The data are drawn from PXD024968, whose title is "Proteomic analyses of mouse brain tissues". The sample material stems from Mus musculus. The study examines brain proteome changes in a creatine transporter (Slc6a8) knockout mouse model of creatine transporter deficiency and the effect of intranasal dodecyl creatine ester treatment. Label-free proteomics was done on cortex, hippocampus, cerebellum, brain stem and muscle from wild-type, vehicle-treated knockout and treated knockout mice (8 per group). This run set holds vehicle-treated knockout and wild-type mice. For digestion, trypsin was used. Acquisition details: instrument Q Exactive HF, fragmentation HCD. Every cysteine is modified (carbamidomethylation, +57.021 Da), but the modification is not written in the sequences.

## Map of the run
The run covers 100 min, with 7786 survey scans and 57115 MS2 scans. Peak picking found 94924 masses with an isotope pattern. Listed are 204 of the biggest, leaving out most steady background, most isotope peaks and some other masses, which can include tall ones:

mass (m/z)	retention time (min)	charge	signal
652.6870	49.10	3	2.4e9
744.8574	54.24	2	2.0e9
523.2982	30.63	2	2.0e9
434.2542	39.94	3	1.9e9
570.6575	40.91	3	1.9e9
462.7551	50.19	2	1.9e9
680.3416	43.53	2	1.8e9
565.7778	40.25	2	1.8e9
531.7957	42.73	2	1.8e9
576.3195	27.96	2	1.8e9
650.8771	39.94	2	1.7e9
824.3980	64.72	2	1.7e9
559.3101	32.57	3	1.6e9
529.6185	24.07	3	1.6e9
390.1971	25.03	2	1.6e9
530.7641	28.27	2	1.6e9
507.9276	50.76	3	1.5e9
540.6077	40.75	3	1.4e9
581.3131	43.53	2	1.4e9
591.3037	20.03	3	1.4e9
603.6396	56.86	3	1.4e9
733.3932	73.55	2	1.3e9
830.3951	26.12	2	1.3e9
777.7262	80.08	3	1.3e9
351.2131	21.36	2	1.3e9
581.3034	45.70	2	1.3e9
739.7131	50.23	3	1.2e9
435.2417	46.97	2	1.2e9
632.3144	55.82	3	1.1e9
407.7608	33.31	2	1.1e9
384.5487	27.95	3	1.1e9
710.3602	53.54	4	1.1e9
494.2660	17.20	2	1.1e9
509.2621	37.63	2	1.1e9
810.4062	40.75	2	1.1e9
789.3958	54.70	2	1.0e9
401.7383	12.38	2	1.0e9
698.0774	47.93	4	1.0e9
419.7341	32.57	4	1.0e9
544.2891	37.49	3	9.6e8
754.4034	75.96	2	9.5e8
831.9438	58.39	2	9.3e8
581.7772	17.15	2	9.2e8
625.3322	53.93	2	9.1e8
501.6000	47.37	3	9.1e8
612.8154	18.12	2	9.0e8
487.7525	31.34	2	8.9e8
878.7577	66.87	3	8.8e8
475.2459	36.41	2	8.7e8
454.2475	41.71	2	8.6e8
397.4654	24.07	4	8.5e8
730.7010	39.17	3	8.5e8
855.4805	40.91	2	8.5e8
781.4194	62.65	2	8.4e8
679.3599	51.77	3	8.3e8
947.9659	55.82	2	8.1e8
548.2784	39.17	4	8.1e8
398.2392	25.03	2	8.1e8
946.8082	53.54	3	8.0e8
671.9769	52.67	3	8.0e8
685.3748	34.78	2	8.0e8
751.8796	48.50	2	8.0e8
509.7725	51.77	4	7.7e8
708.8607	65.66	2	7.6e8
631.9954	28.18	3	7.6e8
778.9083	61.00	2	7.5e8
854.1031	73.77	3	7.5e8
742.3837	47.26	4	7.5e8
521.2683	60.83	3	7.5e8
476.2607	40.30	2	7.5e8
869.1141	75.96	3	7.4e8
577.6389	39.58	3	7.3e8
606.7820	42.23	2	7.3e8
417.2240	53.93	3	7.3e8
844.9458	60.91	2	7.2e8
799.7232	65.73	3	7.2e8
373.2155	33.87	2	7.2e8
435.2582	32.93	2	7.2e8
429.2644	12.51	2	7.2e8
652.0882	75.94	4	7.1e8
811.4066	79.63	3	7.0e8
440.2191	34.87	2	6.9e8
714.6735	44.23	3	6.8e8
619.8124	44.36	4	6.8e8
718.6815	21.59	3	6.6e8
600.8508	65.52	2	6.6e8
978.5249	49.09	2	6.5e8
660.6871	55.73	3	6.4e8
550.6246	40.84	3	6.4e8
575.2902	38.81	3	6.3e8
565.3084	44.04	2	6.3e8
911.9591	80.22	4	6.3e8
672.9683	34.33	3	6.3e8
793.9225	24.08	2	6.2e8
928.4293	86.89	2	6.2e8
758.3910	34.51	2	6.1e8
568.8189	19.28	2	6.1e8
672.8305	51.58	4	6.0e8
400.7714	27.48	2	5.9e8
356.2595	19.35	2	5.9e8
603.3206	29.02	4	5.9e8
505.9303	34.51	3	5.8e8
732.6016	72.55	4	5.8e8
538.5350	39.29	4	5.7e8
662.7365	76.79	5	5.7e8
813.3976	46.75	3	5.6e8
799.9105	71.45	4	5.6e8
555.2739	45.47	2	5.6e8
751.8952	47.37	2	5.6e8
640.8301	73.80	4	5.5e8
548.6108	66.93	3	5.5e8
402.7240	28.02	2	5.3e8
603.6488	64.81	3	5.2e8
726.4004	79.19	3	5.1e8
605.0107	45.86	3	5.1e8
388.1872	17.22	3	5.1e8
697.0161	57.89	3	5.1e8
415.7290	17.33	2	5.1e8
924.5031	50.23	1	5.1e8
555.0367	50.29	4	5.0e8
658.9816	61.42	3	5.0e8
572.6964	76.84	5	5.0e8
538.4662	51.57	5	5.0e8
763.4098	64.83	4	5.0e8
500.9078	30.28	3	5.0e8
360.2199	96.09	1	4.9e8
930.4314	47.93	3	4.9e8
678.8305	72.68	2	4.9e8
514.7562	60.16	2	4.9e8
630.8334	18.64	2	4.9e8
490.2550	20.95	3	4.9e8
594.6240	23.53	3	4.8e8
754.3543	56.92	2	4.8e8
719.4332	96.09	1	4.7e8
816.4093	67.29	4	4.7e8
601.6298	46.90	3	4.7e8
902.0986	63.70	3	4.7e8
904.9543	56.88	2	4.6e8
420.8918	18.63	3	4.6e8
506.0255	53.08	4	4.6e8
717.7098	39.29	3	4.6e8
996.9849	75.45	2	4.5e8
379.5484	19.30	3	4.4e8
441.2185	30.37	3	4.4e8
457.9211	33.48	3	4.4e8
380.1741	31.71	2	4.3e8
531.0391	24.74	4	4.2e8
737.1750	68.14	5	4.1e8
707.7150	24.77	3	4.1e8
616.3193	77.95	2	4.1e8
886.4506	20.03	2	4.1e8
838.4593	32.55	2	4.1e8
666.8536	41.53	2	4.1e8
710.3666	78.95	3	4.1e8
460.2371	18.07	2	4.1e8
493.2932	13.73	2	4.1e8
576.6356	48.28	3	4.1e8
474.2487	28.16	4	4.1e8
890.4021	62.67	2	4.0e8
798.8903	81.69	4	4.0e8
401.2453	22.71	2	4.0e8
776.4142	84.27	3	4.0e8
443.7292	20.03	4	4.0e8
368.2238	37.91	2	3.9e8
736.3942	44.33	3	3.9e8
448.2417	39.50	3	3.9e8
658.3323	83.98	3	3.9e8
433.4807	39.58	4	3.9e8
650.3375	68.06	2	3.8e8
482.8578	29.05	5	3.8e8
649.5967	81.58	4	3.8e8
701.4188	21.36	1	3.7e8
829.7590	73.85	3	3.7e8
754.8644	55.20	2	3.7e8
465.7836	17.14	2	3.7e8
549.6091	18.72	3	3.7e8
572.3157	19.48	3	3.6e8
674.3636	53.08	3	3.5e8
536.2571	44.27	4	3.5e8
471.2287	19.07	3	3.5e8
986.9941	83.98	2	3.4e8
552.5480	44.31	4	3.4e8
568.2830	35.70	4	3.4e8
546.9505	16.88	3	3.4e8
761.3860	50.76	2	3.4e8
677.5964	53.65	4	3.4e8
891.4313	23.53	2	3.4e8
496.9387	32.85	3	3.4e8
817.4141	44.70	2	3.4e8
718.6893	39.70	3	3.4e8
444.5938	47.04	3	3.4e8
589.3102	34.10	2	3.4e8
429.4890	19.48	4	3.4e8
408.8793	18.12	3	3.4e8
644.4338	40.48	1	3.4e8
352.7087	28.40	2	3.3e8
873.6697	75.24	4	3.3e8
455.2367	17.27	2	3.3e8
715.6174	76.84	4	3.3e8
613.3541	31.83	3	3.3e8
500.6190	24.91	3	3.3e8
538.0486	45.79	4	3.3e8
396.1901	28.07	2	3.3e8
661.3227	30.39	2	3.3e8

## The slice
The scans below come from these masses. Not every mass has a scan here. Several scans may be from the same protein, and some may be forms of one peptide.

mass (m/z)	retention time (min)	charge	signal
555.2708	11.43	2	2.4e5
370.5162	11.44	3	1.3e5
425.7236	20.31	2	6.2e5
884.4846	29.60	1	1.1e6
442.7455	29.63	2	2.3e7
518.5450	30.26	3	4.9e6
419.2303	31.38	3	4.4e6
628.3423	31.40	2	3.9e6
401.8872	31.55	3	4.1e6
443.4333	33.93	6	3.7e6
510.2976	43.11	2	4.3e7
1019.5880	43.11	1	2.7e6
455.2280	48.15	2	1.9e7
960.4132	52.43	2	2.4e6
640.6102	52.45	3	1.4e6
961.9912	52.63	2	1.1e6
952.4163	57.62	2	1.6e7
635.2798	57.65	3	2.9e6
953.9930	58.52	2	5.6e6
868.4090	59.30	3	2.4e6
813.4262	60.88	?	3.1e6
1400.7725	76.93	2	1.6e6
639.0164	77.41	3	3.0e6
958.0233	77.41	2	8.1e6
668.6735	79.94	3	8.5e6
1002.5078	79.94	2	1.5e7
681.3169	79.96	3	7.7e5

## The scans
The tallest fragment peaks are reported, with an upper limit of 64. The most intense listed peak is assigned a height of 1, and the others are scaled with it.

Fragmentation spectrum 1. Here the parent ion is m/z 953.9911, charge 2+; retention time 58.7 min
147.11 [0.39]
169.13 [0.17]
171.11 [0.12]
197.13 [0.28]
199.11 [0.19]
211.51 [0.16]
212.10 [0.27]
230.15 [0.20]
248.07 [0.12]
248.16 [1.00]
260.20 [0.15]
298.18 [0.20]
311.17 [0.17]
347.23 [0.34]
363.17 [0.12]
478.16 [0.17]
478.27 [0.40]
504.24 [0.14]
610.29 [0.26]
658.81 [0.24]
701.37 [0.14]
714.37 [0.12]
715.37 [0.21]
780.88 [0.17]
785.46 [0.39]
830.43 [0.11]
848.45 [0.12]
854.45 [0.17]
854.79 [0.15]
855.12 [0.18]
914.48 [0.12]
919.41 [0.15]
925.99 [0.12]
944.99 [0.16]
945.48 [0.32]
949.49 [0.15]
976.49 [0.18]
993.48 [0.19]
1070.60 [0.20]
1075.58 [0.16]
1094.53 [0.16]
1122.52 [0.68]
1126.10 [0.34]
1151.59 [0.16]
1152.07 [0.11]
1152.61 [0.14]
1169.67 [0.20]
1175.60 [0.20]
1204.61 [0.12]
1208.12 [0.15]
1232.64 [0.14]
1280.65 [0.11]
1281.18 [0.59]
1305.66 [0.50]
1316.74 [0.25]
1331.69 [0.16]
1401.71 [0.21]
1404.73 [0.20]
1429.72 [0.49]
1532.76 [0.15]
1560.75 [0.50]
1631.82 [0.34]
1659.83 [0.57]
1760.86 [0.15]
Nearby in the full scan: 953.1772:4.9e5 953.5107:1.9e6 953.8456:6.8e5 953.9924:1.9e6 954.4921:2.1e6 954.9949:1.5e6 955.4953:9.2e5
Annotation: 147.11 = y1; 248.16 = y2; 347.23 = y3; 478.27 = y4; 785.46 = y7; 1070.60 = y9; 1169.67 = y10; 1316.74 = y11; 248.07 = b2; 478.16 = b4; 993.48 = b8; 1122.52 = b9; 610.29 = b10++; 658.81 = b11++; 1429.72 = b12; 715.37 = b12++; 1560.75 = b13; 780.88 = b13++; 1659.83 = b14; 1760.86 = b15; 230.15 = y2-H2O; 1094.53 = a9; 1532.76 = a13; 1631.82 = a14; 944.99 = precursor-H2O++; 945.48 = precursor-NH3++
Best match: CSTELFVREPPIMVTK (almost certain, 99%)

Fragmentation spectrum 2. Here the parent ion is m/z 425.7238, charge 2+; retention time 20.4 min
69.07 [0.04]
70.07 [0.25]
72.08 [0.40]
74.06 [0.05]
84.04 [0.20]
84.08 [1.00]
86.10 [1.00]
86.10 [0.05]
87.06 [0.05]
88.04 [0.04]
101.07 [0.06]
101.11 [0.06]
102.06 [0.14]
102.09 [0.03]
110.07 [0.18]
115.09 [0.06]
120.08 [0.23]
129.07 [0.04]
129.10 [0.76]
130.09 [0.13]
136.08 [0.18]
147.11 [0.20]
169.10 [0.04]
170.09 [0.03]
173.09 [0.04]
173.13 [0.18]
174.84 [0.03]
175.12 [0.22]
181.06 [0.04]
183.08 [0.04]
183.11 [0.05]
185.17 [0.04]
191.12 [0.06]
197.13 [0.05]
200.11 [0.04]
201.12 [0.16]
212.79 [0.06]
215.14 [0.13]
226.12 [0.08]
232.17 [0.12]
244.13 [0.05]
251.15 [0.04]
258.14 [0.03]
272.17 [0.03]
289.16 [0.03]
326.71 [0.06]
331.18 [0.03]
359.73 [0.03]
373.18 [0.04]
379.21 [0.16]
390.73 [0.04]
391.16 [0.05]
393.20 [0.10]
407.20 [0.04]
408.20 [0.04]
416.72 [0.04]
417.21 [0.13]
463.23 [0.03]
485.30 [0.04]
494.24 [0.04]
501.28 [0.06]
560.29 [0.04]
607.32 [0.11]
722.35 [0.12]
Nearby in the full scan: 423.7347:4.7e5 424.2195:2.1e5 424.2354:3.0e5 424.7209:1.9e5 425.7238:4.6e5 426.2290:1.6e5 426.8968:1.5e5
Annotation: 175.12 = y1; 379.21 = y3; 494.24 = y4; 607.32 = y5; 722.35 = y6; 244.13 = b2; 226.12 = b2-H2O; 101.11 = a1; 416.72 = precursor-H2O++; 417.21 = precursor-NH3++; 84.08 = Imm-K-NH3; 86.10 = Imm-L/I; 88.04 = Imm-D; 120.08 = Imm-F
Best match: KDLDGFR (almost certain, 99%)

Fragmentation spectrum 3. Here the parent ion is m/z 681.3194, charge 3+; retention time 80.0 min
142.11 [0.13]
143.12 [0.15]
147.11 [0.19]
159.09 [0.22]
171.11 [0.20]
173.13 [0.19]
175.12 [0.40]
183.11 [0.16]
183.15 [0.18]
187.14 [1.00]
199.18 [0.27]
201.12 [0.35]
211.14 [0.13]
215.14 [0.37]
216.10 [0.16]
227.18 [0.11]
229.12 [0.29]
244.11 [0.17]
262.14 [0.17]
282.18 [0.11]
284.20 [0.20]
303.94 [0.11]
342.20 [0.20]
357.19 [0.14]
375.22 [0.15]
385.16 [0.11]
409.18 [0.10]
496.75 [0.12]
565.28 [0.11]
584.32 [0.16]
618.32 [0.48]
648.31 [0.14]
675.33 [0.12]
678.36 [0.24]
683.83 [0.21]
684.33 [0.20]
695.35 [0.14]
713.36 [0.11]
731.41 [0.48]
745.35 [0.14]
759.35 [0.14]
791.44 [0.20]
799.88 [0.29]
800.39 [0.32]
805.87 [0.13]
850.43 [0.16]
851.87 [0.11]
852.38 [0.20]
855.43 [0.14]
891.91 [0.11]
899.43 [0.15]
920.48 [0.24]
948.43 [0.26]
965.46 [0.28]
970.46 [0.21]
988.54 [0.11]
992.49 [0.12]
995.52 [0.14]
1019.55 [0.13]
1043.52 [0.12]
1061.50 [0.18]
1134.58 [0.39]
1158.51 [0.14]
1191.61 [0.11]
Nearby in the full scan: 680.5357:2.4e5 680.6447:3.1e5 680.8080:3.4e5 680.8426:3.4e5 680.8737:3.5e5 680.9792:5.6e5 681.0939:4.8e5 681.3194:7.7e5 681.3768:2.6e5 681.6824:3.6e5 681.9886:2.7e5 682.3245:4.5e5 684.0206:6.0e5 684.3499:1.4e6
Annotation: 175.12 = y1; 648.31 = y4; 948.43 = y7; 1061.50 = y8; 216.10 = b2; 759.35 = y5-H2O; 675.33 = precursor-H2O+++
Best match: TNATITELVIGNEYYFR with a calcium ion in place of two protons (+37.947 Da) (unlocalised) (about even, 40%)

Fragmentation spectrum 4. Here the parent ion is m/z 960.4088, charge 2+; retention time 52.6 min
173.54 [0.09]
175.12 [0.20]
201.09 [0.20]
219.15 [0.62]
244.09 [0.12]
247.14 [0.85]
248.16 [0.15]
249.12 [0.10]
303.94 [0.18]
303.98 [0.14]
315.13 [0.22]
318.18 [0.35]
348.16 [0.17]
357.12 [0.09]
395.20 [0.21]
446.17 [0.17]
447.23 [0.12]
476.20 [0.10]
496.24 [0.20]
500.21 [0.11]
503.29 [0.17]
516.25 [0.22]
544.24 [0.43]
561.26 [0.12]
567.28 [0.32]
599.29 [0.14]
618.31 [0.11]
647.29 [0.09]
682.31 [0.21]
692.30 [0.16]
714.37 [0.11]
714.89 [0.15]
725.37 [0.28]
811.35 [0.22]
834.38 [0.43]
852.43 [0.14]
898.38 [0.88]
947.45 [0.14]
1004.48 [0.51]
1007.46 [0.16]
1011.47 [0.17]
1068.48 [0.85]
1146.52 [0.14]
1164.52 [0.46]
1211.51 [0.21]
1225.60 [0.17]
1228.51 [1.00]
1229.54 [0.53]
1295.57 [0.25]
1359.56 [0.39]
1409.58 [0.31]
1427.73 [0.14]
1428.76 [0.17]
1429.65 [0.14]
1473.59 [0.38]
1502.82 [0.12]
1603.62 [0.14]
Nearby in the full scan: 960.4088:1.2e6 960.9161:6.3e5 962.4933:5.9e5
Annotation: 248.16 = y2; 395.20 = y3; 496.24 = y4; 567.28 = y5; 682.31 = y6; 811.35 = y7; 898.38 = y8; 1011.47 = y9; 1068.48 = y10; 1228.51 = y11; 1359.56 = y12; 1473.59 = y13; 247.14 = b2; 318.18 = b3; 447.23 = b4; 561.26 = b5; 692.30 = b6; 618.31 = y6-CH4SO; 1004.48 = y10-CH4SO; 1164.52 = y11-CH4SO; 1295.57 = y12-CH4SO; 544.24 = b5-NH3; 219.15 = a2; 201.09 = AE internal; 244.09 = EN internal; 315.13 = AEN internal; 348.16 = FAE internal
Best match: VFAENMCGLSEDATM(+15.99)TK (almost certain, 99%)

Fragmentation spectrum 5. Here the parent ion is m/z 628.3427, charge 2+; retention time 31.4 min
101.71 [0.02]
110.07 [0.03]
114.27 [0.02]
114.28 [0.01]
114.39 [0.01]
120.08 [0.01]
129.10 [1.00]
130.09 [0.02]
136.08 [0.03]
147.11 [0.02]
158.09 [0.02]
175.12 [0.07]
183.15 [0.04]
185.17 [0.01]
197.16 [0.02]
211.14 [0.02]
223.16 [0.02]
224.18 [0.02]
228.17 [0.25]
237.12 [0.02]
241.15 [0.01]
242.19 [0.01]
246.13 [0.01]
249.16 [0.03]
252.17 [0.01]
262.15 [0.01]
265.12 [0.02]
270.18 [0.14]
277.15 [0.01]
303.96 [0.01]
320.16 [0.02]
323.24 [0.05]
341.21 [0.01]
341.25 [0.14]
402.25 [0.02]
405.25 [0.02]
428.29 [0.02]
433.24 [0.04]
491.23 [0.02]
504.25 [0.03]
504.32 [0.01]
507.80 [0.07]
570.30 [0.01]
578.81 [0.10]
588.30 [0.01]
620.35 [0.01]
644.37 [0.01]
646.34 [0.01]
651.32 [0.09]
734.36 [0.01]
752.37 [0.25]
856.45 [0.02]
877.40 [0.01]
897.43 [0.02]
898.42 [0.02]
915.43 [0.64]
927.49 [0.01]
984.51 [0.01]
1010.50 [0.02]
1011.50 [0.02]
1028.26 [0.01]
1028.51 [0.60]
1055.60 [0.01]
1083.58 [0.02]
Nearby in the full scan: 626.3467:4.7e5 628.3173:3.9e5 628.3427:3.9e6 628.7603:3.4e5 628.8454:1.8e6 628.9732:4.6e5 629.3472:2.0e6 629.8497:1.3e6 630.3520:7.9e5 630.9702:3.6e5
Annotation: 175.12 = y1; 262.15 = y2; 504.25 = y4; 651.32 = y5; 752.37 = y6; 915.43 = y7; 1028.51 = y8; 578.81 = y9++; 228.17 = b2; 341.25 = b3; 504.32 = b4; 158.09 = y1-NH3; 734.36 = y6-H2O; 1010.50 = y8-H2O; 211.14 = b2-NH3; 323.24 = b3-H2O; 237.12 = YT-CO internal; 242.19 = KI internal; 249.16 = IY-CO internal; 265.12 = YT internal; 277.15 = IY internal; 405.25 = KIY internal; 120.08 = Imm-F; 136.08 = Imm-Y; 1011.50 = y8-H2O M+1
Best match: VKIYTFNQSR (almost certain, 99%)

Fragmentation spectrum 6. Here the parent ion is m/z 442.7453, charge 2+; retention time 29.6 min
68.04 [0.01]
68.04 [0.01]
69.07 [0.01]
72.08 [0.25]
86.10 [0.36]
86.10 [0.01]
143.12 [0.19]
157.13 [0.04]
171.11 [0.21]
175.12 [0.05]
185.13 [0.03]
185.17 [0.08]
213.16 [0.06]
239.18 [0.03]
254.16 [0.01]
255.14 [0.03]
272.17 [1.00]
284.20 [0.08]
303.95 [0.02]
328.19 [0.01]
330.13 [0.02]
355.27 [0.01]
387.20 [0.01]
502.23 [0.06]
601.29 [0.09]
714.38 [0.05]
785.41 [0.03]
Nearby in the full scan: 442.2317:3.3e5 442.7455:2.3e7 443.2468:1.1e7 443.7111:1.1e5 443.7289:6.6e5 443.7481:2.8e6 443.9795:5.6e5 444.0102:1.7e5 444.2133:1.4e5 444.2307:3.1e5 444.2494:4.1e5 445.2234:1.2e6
Annotation: 175.12 = y1; 272.17 = y2; 387.20 = y3; 502.23 = y4; 601.29 = y5; 714.38 = y6; 785.41 = y7; 171.11 = b2; 284.20 = b3; 254.16 = y2-H2O; 255.14 = y2-NH3; 143.12 = a2; 157.13 = AI-CO internal; 185.13 = AI internal; 185.17 = IV-CO internal; 213.16 = IV internal; 328.19 = IVD internal; 330.13 = VDD internal; 72.08 = Imm-V; 86.10 = Imm-L/I
Best match: VAIVDDPR (almost certain, 99%)

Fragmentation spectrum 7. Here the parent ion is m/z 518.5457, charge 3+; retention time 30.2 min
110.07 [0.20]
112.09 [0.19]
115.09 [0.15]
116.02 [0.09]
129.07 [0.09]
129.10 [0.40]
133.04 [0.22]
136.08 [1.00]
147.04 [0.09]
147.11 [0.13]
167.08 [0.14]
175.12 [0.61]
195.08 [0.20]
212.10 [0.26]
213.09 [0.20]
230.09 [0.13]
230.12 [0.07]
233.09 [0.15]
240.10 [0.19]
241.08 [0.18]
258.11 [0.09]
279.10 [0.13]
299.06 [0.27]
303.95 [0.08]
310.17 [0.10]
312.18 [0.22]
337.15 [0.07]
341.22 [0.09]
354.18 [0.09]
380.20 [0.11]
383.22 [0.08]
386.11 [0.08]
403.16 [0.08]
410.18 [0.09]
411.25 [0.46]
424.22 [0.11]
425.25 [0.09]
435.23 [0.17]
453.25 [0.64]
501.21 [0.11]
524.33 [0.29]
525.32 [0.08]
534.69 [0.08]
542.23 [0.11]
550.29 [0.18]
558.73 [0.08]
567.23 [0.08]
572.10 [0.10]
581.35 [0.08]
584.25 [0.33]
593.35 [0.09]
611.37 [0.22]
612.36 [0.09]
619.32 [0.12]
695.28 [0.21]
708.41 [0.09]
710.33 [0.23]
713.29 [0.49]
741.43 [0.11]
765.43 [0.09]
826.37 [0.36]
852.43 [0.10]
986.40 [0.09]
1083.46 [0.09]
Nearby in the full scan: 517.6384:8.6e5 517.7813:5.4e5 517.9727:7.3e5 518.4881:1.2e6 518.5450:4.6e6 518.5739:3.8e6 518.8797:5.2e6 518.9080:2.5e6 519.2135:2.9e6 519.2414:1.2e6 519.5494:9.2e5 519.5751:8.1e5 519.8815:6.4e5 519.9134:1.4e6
Annotation: none
Best match: no reliable match

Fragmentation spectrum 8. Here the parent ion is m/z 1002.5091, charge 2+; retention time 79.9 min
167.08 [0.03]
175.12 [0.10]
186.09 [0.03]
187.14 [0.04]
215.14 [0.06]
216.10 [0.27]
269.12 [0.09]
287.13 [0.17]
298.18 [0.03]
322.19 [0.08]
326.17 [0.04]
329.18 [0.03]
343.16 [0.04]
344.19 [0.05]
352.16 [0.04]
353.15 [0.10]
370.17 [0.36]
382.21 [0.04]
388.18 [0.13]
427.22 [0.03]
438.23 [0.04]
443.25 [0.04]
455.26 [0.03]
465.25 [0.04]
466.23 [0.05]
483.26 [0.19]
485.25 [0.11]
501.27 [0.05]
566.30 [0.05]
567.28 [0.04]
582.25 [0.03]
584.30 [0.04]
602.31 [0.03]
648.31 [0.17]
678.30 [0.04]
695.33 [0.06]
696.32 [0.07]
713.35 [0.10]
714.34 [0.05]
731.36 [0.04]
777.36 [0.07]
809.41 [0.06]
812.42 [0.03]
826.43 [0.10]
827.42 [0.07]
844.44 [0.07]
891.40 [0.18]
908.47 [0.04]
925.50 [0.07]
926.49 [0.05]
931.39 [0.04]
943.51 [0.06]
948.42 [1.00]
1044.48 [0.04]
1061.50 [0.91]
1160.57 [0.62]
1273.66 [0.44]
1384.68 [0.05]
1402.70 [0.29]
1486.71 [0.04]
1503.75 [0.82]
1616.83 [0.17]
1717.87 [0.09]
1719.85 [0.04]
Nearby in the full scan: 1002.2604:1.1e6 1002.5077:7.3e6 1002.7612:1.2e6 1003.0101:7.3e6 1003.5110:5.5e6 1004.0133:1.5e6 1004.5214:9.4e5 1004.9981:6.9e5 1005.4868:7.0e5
Annotation: 175.12 = y1; 322.19 = y2; 485.25 = y3; 648.31 = y4; 777.36 = y5; 891.40 = y6; 948.42 = y7; 1061.50 = y8; 1160.57 = y9; 1273.66 = y10; 1402.70 = y11; 1503.75 = y12; 1616.83 = y13; 1717.87 = y14; 216.10 = b2; 287.13 = b3; 388.18 = b4; 501.27 = b5; 602.31 = b6; 731.36 = b7; 844.44 = b8; 943.51 = b9; 931.39 = y7-NH3; 1044.48 = y8-NH3; 1384.68 = y11-H2O; 1486.71 = y12-NH3; 269.12 = b3-H2O; 370.17 = b4-H2O; 483.26 = b5-H2O; 584.30 = b6-H2O; 713.35 = b7-H2O; 714.34 = b7-NH3; 826.43 = b8-H2O; 827.42 = b8-NH3; 925.50 = b9-H2O; 926.49 = b9-NH3; 186.09 = NA internal; 187.14 = TI-CO internal; 215.14 = TI internal; 443.25 = TELV internal
Best match: TNATITELVIGNEYYFR (almost certain, 99%)

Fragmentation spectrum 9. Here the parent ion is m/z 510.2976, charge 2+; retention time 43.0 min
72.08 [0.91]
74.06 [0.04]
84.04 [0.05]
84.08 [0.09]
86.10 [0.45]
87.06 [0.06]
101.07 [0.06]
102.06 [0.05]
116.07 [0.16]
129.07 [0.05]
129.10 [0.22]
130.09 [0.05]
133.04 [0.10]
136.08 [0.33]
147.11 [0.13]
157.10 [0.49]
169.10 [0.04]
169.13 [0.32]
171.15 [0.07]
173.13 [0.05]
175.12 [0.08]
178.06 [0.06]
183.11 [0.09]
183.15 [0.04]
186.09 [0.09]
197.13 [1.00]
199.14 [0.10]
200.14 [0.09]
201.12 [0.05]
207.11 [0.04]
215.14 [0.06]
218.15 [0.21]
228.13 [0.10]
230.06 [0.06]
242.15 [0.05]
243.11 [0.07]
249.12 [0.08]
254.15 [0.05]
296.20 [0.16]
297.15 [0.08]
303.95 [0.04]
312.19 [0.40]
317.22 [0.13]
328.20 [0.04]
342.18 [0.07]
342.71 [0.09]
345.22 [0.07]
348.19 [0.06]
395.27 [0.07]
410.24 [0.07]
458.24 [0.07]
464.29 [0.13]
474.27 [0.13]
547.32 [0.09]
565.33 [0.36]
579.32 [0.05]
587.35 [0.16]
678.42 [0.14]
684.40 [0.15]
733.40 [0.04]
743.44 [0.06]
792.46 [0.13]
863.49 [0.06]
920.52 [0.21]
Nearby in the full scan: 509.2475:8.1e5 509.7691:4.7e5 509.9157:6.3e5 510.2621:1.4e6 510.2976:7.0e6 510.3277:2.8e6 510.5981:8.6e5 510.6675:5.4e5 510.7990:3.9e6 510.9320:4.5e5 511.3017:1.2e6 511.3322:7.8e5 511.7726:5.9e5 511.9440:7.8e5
Annotation: 147.11 = y1; 218.15 = y2; 317.22 = y3; 464.29 = y4; 565.33 = y5; 678.42 = y6; 792.46 = y7; 863.49 = y8; 920.52 = y9; 157.10 = b2; 228.13 = b3; 342.18 = b4; 130.09 = y1-NH3; 201.12 = y2-NH3; 547.32 = y5-H2O; 129.10 = a2; 200.14 = a3; 101.07 = GA-CO internal; 129.07 = GA internal; 186.09 = AN internal; 197.13 = IT-H2O internal; 215.14 = IT internal; 243.11 = GAN internal; 249.12 = TF internal; 348.19 = TFV internal; 72.08 = Imm-V; 74.06 = Imm-T; 84.08 = Imm-K-NH3; 86.10 = Imm-L/I; 87.06 = Imm-N
Best match: VGANITFVAK (almost certain, 99%)

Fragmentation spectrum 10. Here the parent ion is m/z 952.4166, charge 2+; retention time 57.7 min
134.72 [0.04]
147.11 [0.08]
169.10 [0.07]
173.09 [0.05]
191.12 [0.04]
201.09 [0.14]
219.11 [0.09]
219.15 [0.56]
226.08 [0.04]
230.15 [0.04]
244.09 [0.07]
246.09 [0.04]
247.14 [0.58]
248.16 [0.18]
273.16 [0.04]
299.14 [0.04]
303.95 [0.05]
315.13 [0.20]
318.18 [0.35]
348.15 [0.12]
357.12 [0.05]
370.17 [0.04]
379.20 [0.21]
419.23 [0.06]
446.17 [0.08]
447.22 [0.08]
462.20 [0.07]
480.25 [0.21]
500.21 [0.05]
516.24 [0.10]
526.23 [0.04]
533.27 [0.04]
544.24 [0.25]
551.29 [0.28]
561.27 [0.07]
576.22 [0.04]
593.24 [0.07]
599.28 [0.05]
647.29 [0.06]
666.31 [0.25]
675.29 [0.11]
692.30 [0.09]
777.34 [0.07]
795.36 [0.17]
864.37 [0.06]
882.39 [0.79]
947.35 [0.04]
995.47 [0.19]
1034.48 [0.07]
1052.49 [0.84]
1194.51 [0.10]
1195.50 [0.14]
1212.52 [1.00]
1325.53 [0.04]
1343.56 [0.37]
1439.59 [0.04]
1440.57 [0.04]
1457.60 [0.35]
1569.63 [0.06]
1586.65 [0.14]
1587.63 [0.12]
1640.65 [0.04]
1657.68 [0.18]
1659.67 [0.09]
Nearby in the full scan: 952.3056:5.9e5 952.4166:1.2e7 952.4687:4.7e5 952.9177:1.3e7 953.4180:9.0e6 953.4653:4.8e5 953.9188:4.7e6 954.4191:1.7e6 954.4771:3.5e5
Compared with scan 4, this peptide measures about 15.98 Da lighter. Shared peaks include that scan's b2, b3, b4, b5, b6 and y2. Shifted by that mass: that scan's y4 to 480.25, y5 to 551.29, y6 to 666.31, y7 to 795.36, y8 to 882.39.
Annotation: 147.11 = y1; 248.16 = y2; 379.20 = y3; 480.25 = y4; 551.29 = y5; 666.31 = y6; 795.36 = y7; 882.39 = y8; 995.47 = y9; 1052.49 = y10; 1212.52 = y11; 1343.56 = y12; 1457.60 = y13; 1586.65 = y14; 1657.68 = y15; 247.14 = b2; 318.18 = b3; 447.22 = b4; 561.27 = b5; 692.30 = b6; 230.15 = y2-H2O; 533.27 = y5-H2O; 777.34 = y7-H2O; 864.37 = y8-H2O; 1034.48 = y10-H2O; 1194.51 = y11-H2O; 1195.50 = y11-NH3; 1439.59 = y13-H2O; 1440.57 = y13-NH3; 1569.63 = y14-NH3; 1640.65 = y15-NH3; 544.24 = b5-NH3; 675.29 = b6-NH3; 219.15 = a2; 419.23 = a4; 173.09 = AT internal; 191.12 = FA-CO internal; 201.09 = AE internal; 219.11 = FA internal; 226.08 = EN-H2O internal; 244.09 = EN internal; 246.09 = NM internal; 315.13 = AEN internal; 348.15 = FAE internal; 446.17 = AENM internal; 462.20 = FAEN internal
Best match: VFAENMCGLSEDATMTK (almost certain, 99%)

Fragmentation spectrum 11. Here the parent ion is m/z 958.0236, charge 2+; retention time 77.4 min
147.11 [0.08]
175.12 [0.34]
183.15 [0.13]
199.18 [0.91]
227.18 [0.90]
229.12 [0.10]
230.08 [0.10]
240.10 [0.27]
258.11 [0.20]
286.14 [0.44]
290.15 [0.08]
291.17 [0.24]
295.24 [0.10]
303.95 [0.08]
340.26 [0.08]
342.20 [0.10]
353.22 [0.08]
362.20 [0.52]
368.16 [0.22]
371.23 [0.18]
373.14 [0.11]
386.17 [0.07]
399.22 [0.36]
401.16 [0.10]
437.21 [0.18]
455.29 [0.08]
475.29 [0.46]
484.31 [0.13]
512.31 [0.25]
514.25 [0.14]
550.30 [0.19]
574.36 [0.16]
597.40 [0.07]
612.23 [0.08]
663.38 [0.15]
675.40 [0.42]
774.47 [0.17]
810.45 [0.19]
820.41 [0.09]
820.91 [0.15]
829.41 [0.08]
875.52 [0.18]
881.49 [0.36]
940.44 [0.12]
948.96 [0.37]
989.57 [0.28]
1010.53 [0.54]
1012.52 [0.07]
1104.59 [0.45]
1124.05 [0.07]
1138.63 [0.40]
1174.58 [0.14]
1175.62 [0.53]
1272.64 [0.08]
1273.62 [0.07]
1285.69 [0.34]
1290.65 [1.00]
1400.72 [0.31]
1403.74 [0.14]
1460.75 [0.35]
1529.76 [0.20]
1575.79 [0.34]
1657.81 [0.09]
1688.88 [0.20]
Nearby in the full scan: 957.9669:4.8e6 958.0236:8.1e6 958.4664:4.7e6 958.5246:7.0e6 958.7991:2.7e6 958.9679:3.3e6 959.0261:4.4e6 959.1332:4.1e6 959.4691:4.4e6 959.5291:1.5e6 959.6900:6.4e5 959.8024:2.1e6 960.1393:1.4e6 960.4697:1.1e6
Annotation: 147.11 = y1; 291.17 = y3; 362.20 = y4; 475.29 = y5; 574.36 = y6; 675.40 = y7; 774.47 = y8; 875.52 = y9; 989.57 = y10; 1104.59 = y11; 1175.62 = y12; 1290.65 = y13; 1403.74 = y14; 1460.75 = y15; 1575.79 = y16; 1688.88 = y17; 227.18 = b2; 340.26 = b3; 455.29 = b4; 512.31 = b5; 1272.64 = y13-H2O; 1273.62 = y13-NH3; 199.18 = a2; 484.31 = a5; 229.12 = LD internal; 230.08 = DN internal; 286.14 = LDG internal; 342.20 = ILD internal; 399.22 = ILDG internal; 401.16 = DGLD internal
Best match: IILDGLDADNTVTVIAGSK (almost certain, 99%)
Likely also present: EQQEDFKEAFLLFDR/2 at m/z 957.97, with 175.12 = y1; 258.11 = b2; 290.15 = y2; 386.17 = b3; 437.21 = y3; 550.30 = y4; 663.38 = y5; 810.45 = y6; 881.49 = y7; 1010.53 = y8; 1138.63 = y9; 1285.69 = y10; 1400.72 = y11; 1529.76 = y12

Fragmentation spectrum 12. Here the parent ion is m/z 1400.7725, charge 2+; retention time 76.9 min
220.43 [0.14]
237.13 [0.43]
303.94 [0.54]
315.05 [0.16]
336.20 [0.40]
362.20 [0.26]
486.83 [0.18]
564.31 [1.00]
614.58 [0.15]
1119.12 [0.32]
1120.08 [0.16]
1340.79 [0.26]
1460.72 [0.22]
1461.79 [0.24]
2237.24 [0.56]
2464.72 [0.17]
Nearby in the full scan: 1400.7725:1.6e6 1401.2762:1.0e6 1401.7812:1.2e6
Annotation: 362.20 = y4; 2237.24 = y22; 1119.12 = y22++; 237.13 = b2; 336.20 = b3; 564.31 = b5; 1340.79 = b12
Best match: VHVIDPPKIILDGLDADNTVTVIAGSK (about even, 60%)

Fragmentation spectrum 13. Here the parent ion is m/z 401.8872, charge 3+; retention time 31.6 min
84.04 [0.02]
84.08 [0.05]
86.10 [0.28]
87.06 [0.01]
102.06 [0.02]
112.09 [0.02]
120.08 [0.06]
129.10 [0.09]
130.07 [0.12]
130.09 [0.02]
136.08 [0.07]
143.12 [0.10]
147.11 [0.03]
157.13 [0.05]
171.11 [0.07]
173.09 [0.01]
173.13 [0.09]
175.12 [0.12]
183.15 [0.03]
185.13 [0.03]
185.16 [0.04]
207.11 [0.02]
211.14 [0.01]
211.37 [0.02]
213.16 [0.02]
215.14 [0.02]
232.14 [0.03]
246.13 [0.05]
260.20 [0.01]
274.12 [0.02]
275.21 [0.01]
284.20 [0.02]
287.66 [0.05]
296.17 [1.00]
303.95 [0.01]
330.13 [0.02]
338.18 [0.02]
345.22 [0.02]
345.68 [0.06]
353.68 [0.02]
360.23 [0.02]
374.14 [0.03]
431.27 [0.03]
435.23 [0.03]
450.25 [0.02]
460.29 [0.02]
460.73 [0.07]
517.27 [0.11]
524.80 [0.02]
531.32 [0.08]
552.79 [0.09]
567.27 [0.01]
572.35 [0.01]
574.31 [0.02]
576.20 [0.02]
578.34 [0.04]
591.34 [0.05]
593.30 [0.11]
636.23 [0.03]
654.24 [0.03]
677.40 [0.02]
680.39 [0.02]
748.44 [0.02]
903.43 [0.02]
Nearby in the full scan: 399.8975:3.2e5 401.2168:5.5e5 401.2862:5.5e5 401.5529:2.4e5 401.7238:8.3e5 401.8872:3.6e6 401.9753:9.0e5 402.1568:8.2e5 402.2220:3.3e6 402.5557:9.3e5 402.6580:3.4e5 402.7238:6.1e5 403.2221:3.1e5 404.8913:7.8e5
Against scan 6, this peptide measures about 319.16 Da heavier. The peaks in common include scan 6's b2, b3 and y1. Shifted by that mass: scan 6's y2 to 591.34 (y4 here).
Annotation: 175.12 = y1; 338.18 = y2; 591.34 = y4; 296.17 = y4++; 353.68 = y5++; 460.73 = y7++; 517.27 = y8++; 552.79 = y9++; 171.11 = b2; 284.20 = b3; 574.31 = y4-NH3; 287.66 = y4-NH3++; 903.43 = y7-NH3; 143.12 = a2; 157.13 = AI-CO internal; 185.13 = AI internal; 185.16 = IV-CO internal; 213.16 = IV internal; 330.13 = VDD internal; 86.10 = Imm-L/I; 112.09 = Imm-R-NH3; 136.08 = Imm-Y
Best match: VAIVDDPRYR (almost certain, 99%)

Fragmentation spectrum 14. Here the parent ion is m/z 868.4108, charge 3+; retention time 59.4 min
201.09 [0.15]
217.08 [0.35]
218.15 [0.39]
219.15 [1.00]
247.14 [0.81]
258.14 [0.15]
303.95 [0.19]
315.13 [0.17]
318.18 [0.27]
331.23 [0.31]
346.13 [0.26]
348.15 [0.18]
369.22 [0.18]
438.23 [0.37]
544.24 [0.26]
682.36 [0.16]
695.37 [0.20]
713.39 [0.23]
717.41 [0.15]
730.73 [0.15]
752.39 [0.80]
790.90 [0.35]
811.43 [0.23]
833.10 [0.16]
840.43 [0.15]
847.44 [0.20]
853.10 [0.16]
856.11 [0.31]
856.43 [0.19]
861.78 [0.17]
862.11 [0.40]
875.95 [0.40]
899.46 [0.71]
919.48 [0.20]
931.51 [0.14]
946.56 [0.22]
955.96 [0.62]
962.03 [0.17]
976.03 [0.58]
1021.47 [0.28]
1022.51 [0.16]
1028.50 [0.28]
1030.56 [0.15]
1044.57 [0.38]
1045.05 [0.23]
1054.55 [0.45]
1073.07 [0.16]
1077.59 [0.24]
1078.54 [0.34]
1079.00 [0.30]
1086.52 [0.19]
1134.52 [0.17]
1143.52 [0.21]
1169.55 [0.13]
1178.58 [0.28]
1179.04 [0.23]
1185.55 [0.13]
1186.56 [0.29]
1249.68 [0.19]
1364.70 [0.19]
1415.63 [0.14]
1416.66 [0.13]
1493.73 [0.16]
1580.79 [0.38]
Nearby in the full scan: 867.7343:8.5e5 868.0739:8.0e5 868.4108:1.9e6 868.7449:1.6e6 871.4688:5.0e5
Annotation: 218.15 = y2; 331.23 = y3; 717.41 = y7; 946.56 = y9; 1077.59 = y10; 1249.68 = y12; 1364.70 = y13; 1493.73 = y14; 1580.79 = y15; 790.90 = y15++; 847.44 = y16++; 875.95 = y17++; 955.96 = y18++; 1021.47 = y19++; 1079.00 = y20++; 1143.52 = y21++; 1179.04 = y22++; 247.14 = b2; 318.18 = b3; 1134.52 = y21-H2O++; 544.24 = b5-H2O; 219.15 = a2; 201.09 = AE internal; 217.08 = SE internal; 258.14 = KE internal; 348.15 = FAE internal
Best match: VFAEN(+0.98)MCGLSEDATMTKESAVIAK (highly likely, 85%); VFAENMCGLSEDATMTKESAVIAK with an M+1 precursor (less likely, 15%)

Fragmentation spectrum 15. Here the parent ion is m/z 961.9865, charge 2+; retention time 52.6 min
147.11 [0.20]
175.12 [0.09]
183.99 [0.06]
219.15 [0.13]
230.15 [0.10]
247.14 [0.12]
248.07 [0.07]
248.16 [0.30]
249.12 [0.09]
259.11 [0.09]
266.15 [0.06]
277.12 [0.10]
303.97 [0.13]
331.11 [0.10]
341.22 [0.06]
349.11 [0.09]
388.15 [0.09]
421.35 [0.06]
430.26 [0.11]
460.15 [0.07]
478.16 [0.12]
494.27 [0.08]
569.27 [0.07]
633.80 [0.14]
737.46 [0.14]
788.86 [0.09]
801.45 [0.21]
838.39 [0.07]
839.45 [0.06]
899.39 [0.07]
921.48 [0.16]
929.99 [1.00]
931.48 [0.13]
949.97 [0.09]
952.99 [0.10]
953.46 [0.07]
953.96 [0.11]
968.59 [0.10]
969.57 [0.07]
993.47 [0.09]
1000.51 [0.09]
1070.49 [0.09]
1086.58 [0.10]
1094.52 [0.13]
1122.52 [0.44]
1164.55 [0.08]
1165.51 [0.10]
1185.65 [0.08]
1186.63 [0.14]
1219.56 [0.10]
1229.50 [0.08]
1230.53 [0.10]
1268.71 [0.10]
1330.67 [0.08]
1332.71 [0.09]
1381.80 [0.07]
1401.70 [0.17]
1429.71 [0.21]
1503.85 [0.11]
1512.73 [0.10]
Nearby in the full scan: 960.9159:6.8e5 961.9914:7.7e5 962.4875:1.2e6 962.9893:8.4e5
Relative to scan 1, the neutral mass is about 15.99 Da heavier. Recurring here: scan 1's b2, b4, b8, b9, b12, y1 and y2. Moved by the same mass: that scan's y4 to 494.27, y7 to 801.45, y9 to 1086.58, y10 to 1185.65, y11 to 1332.71.
Annotation: 147.11 = y1; 248.16 = y2; 494.27 = y4; 801.45 = y7; 1086.58 = y9; 1185.65 = y10; 1332.71 = y11; 248.07 = b2; 349.11 = b3; 478.16 = b4; 993.47 = b8; 1122.52 = b9; 1219.56 = b10; 1429.71 = b12; 230.15 = y2-H2O; 430.26 = y4-CH4SO; 737.46 = y7-CH4SO; 331.11 = b3-H2O; 460.15 = b4-H2O; 1094.52 = a9; 929.99 = precursor-CH4SO++; 952.99 = precursor-H2O++; 953.46 = precursor-NH3++
Best match: CSTELFVREPPIM(+15.99)VTK (almost certain, 99%)

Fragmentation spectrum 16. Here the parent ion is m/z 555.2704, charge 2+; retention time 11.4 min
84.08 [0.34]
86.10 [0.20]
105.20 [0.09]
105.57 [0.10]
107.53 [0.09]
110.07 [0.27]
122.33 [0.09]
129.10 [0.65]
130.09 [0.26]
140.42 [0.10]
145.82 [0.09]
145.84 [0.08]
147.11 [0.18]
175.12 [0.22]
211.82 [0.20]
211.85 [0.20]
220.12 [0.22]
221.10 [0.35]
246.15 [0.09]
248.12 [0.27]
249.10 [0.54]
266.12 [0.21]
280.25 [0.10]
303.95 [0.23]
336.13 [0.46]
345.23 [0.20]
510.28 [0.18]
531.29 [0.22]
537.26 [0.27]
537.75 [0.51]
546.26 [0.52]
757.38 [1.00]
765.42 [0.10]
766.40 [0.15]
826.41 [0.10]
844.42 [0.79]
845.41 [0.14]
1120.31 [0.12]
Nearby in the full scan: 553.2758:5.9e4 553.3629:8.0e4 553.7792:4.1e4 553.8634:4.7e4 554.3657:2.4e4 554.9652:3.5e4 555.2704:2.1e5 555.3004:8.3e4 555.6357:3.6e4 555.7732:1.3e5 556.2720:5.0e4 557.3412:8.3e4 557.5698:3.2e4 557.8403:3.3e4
Annotation: 175.12 = y1; 345.23 = y3; 531.29 = y5; 757.38 = y7; 844.42 = y8; 266.12 = b2; 826.41 = y8-H2O; 248.12 = b2-H2O; 249.10 = b2-NH3; 336.13 = b3-NH3; 546.26 = precursor-H2O++; 86.10 = Imm-L/I; 110.07 = Imm-H
Best match: QHSPEGEGLR (almost certain, 99%)

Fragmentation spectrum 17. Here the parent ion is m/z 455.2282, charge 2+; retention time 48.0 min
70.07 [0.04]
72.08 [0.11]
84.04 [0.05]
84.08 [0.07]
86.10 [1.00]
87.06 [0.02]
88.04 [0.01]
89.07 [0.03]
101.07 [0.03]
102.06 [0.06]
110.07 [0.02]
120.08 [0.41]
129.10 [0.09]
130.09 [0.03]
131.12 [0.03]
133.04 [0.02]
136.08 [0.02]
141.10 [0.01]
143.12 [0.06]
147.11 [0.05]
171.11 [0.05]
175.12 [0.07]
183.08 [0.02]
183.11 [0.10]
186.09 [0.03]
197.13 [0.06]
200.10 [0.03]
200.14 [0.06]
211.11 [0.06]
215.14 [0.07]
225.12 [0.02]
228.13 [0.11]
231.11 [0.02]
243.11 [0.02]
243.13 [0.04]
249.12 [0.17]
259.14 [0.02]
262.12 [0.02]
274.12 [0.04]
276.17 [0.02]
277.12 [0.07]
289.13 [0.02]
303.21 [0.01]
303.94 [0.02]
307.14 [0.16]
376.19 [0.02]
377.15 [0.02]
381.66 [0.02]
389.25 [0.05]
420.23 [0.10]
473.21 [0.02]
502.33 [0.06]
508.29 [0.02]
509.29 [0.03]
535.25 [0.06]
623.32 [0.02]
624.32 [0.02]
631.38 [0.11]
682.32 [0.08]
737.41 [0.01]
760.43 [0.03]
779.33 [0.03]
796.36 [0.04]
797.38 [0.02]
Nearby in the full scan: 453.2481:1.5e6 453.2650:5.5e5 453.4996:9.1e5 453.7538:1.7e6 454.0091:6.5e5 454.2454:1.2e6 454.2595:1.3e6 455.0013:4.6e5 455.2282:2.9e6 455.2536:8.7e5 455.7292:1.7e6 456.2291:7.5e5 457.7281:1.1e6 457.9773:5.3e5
Annotation: 147.11 = y1; 307.14 = y2; 420.23 = y3; 535.25 = y4; 682.32 = y5; 796.36 = y6; 228.13 = b2; 129.10 = y1-H2O; 130.09 = y1-NH3; 289.13 = y2-H2O; 779.33 = y6-NH3; 211.11 = b2-NH3; 473.21 = b4-NH3; 200.14 = a2; 262.12 = NF internal; 274.12 = LC internal; 376.19 = FDL internal; 377.15 = NFD internal; 84.08 = Imm-K-NH3; 86.10 = Imm-L/I; 87.06 = Imm-N; 88.04 = Imm-D; 120.08 = Imm-F; 133.04 = Imm-C(cam)
Best match: LNFDLCK (almost certain, 99%)

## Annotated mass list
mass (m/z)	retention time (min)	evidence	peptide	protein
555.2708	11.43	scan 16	QHSPEGEGLR	Cmya5
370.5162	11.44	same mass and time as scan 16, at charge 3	QHSPEGEGLR	Cmya5
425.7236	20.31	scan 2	KDLDGFR	Ugp2
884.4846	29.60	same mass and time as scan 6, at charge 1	VAIVDDPR	Mybpc1
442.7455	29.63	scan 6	VAIVDDPR	Mybpc1
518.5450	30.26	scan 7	unassigned	-
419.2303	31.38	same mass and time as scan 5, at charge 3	VKIYTFNQSR	Ugp2
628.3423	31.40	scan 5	VKIYTFNQSR	Ugp2
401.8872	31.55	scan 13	VAIVDDPRYR	Mybpc1
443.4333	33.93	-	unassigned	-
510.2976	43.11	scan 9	VGANITFVAK	Mybpc1
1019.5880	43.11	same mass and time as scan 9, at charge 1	VGANITFVAK	Mybpc1
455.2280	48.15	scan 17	LNFDLCK	Mybpc1
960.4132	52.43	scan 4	VFAENMCGLSEDATM(+15.99)TK	Mybpc1
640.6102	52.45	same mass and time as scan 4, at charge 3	VFAENMCGLSEDATM(+15.99)TK	Mybpc1
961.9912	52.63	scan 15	CSTELFVREPPIM(+15.99)VTK	Mybpc1
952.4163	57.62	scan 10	VFAENMCGLSEDATMTK	Mybpc1
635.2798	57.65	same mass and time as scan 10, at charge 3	VFAENMCGLSEDATMTK	Mybpc1
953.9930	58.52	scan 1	CSTELFVREPPIMVTK	Mybpc1
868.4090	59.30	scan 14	VFAEN(+0.98)MCGLSEDATMTKESAVIAK	Mybpc1
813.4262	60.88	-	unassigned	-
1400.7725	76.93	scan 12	VHVIDPPKIILDGLDADNTVTVIAGSK (uncertain)	Mybpc1, if the peptide is right
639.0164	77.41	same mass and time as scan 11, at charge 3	IILDGLDADNTVTVIAGSK	Mybpc1
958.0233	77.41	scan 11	IILDGLDADNTVTVIAGSK	Mybpc1
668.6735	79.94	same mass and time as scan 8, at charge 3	TNATITELVIGNEYYFR	Mybpc1
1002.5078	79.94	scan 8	TNATITELVIGNEYYFR	Mybpc1
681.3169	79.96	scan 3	TNATITELVIGNEYYFR + a calcium ion in place of two protons (+37.947 Da) (site open) (only a guess)	Mybpc1, if the peptide is right

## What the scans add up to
- Scans 1, 4, 6, 8, 9, 10, 11, 13, 14, 15 and 17: 9 peptides of Myosin-binding protein C, slow-type (Mybpc1, A0A571BEN1). These scans cover residues 58-67, 318-333, 511-529, 656-662, 957-997 and 1054-1063 of its 1139 residues. Scans 3 and 12 may belong here too.
- Scans 2 and 5: 2 peptides of UTP--glucose-1-phosphate uridylyltransferase (Ugp2, Q91ZJ5). These scans cover residues 53-59 and 183-192 of its 508 residues.